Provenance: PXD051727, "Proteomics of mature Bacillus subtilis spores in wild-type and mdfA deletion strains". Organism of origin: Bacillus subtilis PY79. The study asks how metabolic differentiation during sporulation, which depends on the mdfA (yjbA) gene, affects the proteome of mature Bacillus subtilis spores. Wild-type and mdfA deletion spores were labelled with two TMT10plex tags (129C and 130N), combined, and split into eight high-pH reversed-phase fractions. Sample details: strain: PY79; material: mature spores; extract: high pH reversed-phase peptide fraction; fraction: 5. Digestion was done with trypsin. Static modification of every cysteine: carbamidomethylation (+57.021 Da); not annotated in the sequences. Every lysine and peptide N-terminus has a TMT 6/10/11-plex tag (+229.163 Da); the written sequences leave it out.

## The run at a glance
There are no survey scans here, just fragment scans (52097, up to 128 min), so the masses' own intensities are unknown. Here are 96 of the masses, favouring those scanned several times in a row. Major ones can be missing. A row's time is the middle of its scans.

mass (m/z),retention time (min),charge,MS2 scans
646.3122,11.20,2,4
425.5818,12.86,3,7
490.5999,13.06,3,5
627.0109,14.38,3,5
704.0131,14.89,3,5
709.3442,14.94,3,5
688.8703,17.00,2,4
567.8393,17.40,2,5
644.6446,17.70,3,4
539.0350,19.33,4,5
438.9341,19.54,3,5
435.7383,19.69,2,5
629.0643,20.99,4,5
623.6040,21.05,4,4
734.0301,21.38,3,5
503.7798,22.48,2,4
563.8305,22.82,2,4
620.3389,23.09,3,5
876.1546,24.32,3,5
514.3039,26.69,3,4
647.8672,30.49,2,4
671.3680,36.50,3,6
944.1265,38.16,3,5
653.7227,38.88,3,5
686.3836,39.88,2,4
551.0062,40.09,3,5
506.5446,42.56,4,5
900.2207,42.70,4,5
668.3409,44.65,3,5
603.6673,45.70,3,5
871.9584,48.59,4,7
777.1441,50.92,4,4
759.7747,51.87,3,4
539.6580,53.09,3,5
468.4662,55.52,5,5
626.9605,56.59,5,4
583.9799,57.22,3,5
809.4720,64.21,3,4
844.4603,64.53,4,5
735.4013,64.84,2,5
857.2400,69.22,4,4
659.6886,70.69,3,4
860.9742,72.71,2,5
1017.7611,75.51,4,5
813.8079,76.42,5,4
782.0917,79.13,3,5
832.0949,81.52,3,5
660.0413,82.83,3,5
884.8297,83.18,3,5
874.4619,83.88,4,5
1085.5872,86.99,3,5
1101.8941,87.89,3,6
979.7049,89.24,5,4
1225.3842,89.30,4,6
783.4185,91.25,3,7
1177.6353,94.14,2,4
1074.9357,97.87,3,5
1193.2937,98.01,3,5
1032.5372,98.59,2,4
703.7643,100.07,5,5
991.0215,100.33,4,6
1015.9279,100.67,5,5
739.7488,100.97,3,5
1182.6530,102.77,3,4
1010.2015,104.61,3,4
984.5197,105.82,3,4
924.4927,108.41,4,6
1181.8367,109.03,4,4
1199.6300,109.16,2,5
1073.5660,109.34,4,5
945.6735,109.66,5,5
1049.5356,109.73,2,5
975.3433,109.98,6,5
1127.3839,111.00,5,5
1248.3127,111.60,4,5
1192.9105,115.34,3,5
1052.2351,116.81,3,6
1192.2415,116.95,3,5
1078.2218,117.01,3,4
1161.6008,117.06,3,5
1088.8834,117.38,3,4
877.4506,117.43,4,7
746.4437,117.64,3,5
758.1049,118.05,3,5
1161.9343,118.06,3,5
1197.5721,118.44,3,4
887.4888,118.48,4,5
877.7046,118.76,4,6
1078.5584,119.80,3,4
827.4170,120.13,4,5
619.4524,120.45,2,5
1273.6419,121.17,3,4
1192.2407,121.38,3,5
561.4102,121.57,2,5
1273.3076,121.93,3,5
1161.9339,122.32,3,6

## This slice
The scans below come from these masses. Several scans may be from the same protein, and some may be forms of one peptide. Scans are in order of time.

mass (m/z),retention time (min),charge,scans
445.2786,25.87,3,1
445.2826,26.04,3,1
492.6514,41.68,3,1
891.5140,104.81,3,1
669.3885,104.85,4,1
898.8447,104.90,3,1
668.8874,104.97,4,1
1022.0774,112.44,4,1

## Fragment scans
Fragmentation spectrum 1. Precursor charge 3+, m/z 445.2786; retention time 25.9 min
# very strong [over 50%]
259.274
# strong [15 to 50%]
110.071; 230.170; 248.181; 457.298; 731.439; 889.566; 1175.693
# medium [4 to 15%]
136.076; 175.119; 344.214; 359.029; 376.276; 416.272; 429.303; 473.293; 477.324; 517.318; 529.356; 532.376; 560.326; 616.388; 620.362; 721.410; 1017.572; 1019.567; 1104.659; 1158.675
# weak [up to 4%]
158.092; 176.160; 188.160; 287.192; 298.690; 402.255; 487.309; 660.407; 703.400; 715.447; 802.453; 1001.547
Ranking:
* ATASLEKR (prob. 0.90)
Protein: NADH dehydrogenase-like protein YjlD (yjlD, P80861)
Fragment annotation: 175.12 = y1+ +R | 532.38 = y2+ +K | 517.32 = y7++ | 402.26 = b2+ +AT | 473.29 = b3+ +A | 560.33 = b4+ +S | 802.45 = b6+ +LE | 158.09 = y1-NH3+ | 230.17 = cleaved tag

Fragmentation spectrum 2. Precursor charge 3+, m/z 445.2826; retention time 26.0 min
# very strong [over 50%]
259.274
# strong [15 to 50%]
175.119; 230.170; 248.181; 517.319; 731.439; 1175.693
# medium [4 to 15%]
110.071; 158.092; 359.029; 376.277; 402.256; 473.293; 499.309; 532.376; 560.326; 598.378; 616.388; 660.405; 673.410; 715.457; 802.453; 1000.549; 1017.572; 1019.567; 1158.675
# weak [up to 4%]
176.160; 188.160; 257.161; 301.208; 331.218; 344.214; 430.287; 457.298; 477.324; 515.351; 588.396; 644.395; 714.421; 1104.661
The same precursor as scan 1 and at about the same time. Recurring here: scan 1's b2+, b3+, b4+, b6+, y1+, y2+ and y7++.
Ranking:
* ATASLEKR (prob. 0.90)
Protein: NADH dehydrogenase-like protein YjlD (yjlD, P80861)
Fragment annotation: 175.12 = y1+ +R | 532.38 = y2+ +K | 331.22 = y3++ +E | 517.32 = y7++ | 301.21 = b1+ +A | 402.26 = b2+ +T | 473.29 = b3+ +A | 560.33 = b4+ +S | 673.41 = b5+ +L | 802.45 = b6+ +E | 158.09 = y1-NH3+ | 515.35 = y2-NH3+ | 644.40 = y3-NH3+ | 230.17 = cleaved tag

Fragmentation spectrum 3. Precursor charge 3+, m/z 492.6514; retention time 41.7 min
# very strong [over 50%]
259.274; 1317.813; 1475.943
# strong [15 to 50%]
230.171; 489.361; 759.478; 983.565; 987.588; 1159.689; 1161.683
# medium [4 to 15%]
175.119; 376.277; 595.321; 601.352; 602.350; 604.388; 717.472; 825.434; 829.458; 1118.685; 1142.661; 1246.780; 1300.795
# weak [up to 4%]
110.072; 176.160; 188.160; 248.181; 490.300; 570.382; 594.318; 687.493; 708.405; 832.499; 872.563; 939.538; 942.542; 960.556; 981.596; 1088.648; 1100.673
Ranking:
* GKDIDLK (prob. 0.99)
Protein: NADH dehydrogenase-like protein YjlD (yjlD, P80861)
Fragment annotation: 376.28 = y1+ +K | 489.36 = y2+ +L | 604.39 = y3+ +D | 717.47 = y4+ +I | 832.50 = y5+ +D | 759.48 = b3+ +GKD | 872.56 = b4+ +I | 987.59 = b5+ +D | 1100.67 = b6+ +L | 1475.94 = p+ | 230.17 = cleaved tag

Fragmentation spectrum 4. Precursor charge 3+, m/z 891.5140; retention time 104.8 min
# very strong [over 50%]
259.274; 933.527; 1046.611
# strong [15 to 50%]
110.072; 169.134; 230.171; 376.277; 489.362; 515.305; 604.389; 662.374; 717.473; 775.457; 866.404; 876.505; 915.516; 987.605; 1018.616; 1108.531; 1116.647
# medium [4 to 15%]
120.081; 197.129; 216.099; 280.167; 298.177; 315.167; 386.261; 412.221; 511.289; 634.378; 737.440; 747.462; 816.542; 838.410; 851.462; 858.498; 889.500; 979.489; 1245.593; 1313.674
Ranking:
* GVEFLTGLPVTNVEGNVIDLK (prob. 0.99)
Protein: NADH dehydrogenase-like protein YjlD (yjlD, P80861)
Fragment annotation: 376.28 = y1+ +K | 489.36 = y2+ +L | 604.39 = y3+ +D | 717.47 = y4+ +I | 816.54 = y5+ +V | 987.61 = y7+ +GN | 1116.65 = y8+ +E | 386.26 = b2+ +GV | 515.31 = b3+ +E | 662.37 = b4+ +F | 775.46 = b5+ +L | 876.51 = b6+ +T | 933.53 = b7+ +G | 1046.61 = b8+ +L | 858.50 = b6-H2O+ | 915.52 = b7-H2O+ | 634.38 = a4+ | 747.46 = a5+ | 1018.62 = a8+ | 169.13 = int PV-CO | 197.13 = int PV | 216.10 = int TN | 280.17 = int PVT-H2O | 298.18 = int PVT | 315.17 = int VTN | 412.22 = int PVTN | 511.29 = int PVTNV | 120.08 = immonium F | 230.17 = cleaved tag

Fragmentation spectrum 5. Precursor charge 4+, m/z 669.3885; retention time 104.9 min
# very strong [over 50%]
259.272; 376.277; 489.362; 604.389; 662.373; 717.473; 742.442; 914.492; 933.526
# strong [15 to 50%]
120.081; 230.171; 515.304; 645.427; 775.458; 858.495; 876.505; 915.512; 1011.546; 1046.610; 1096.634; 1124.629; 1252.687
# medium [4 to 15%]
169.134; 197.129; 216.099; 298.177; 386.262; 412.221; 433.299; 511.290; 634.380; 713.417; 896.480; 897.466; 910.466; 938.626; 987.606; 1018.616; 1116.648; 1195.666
Ranking:
* GVEFLTGLPVTNVEGNVIDLK as its M+2 isotope (prob. 0.95)
Protein: NADH dehydrogenase-like protein YjlD (yjlD, P80861)
Fragment annotation: 376.28 = y1+ +K | 489.36 = y2+ +L | 604.39 = y3+ +D | 717.47 = y4+ +I | 987.61 = y7+ +GNV | 1116.65 = y8+ +E | 386.26 = b2+ +GV | 515.30 = b3+ +E | 662.37 = b4+ +F | 775.46 = b5+ +L | 876.51 = b6+ +T | 933.53 = b7+ +G | 1046.61 = b8+ +L | 858.50 = b6-H2O+ | 915.51 = b7-H2O+ | 634.38 = a4+ | 1018.62 = a8+ | 169.13 = int PV-CO | 197.13 = int PV | 216.10 = int TN | 298.18 = int PVT | 412.22 = int PVTN | 511.29 = int PVTNV | 120.08 = immonium F | 230.17 = cleaved tag

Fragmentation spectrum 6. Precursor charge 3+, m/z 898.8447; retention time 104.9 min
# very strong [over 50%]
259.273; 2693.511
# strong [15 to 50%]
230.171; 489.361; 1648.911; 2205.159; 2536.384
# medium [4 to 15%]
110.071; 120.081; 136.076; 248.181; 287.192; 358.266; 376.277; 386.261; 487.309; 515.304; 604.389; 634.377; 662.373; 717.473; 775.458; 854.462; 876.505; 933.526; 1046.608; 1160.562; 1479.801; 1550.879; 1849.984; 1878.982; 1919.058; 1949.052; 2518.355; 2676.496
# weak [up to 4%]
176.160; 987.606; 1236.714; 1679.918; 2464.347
Relative to scan 4, this peptide measures about 21.99 Da heavier. The peaks in common include that scan's b6+, b7+, b8+, y1+, y2+, y3+, y4+ and y7+.
Ranking:
* GVEFLTGLPVTNVEGNVIDLK + a sodium ion in place of a proton (+21.982 Da) (site open) (prob. 0.90)
Protein: NADH dehydrogenase-like protein YjlD (yjlD, P80861)
Fragment annotation: 376.28 = y1+ +K | 489.36 = y2+ +L | 604.39 = y3+ +D | 717.47 = y4+ +I | 987.61 = y7+ +GNV | 1648.91 = y13+ | 287.19 = b1+ +G | 386.26 = b2+ +V | 515.30 = b3+ +E | 662.37 = b4+ +F | 775.46 = b5+ +L | 876.51 = b6+ +T | 933.53 = b7+ +G | 1046.61 = b8+ +L | 1878.98 = b16+ | 358.27 = a2+ | 487.31 = a3+ | 634.38 = a4+ | 120.08 = immonium F | 230.17 = cleaved tag

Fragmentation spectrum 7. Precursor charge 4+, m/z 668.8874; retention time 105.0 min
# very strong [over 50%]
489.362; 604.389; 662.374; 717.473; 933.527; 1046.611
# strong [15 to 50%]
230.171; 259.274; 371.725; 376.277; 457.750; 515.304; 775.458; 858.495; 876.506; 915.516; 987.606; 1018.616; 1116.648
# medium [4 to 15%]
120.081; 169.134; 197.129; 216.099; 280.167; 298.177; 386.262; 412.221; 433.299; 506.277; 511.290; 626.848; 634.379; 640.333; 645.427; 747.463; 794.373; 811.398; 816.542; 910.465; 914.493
Same neutral mass as scan 4, in a different charge state and at about the same time. Recurring here: that scan's b8+, y1+, y2+, y3+, y4+, y5+, y7+ and y8+.
Ranking:
* GVEFLTGLPVTNVEGNVIDLK (prob. 0.99)
Protein: NADH dehydrogenase-like protein YjlD (yjlD, P80861)
Fragment annotation: 376.28 = y1+ +K | 489.36 = y2+ +L | 604.39 = y3+ +D | 717.47 = y4+ +I | 816.54 = y5+ +V | 987.61 = y7+ +GN | 1116.65 = y8+ +E | 386.26 = b2+ +GV | 515.30 = b3+ +E | 662.37 = b4+ +F | 775.46 = b5+ +L | 876.51 = b6+ +T | 933.53 = b7+ +G | 1046.61 = b8+ +L | 858.50 = b6-H2O+ | 915.52 = b7-H2O+ | 634.38 = a4+ | 747.46 = a5+ | 1018.62 = a8+ | 169.13 = int PV-CO | 197.13 = int PV | 216.10 = int TN | 280.17 = int PVT-H2O | 298.18 = int PVT | 412.22 = int PVTN | 511.29 = int PVTNV | 640.33 = int PVTNVE | 120.08 = immonium F | 230.17 = cleaved tag

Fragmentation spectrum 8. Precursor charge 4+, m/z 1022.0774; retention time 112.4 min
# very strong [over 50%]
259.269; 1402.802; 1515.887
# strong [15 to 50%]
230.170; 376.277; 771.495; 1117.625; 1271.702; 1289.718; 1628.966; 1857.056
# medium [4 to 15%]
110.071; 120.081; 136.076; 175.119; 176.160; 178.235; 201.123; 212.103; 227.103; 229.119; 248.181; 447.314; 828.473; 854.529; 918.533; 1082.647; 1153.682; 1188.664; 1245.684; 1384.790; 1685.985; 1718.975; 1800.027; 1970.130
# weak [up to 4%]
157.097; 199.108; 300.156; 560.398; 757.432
Ranking:
* TKNEADATILIGGGGLTGVELVGELADIM(+15.99)PNLAK as its M+1 isotope (prob. 0.90)
Protein: NADH dehydrogenase-like protein YjlD (yjlD, P80861)
Fragment annotation: 376.28 = y1+ +K | 447.31 = y2+ +A | 560.40 = y3+ +L | 771.50 = y5+ +PN | 918.53 = y6+ +M(+15.99) | 1117.63 = b6+ | 1188.66 = b7+ +A | 1289.72 = b8+ +T | 1402.80 = b9+ +I | 1515.89 = b10+ +L | 1628.97 = b11+ +I | 1685.99 = b12+ +G | 1800.03 = b14+ +GG | 1857.06 = b15+ +G | 1970.13 = b16+ +L | 854.53 = y6-CH4SO+ | 1082.65 = y8-CH4SO+ | 1153.68 = y9-CH4SO+ | 1271.70 = b8-H2O+ | 1384.79 = b9-H2O+ | 157.10 = int GV | 201.12 = int VE-CO | 212.10 = int PN | 229.12 = int VE | 300.16 = int GEL | 230.17 = cleaved tag

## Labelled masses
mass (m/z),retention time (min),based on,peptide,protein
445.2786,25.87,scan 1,ATASLEKR,yjlD
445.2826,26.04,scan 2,ATASLEKR,yjlD
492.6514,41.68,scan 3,GKDIDLK,yjlD
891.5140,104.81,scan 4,GVEFLTGLPVTNVEGNVIDLK,yjlD
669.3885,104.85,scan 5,GVEFLTGLPVTNVEGNVIDLK as its M+2 isotope,yjlD
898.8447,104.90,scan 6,GVEFLTGLPVTNVEGNVIDLK + a sodium ion in place of a proton (+21.982 Da) (site open),yjlD
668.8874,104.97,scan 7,GVEFLTGLPVTNVEGNVIDLK,yjlD
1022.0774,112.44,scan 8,TKNEADATILIGGGGLTGVELVGELADIM(+15.99)PNLAK as its M+1 isotope,yjlD

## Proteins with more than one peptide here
- Scans 1, 2, 3, 4, 5, 6, 7 and 8: 4 peptides of NADH dehydrogenase-like protein YjlD (yjlD, P80861). These scans cover residues 70-76, 149-182 and 214-242 of its 392 residues.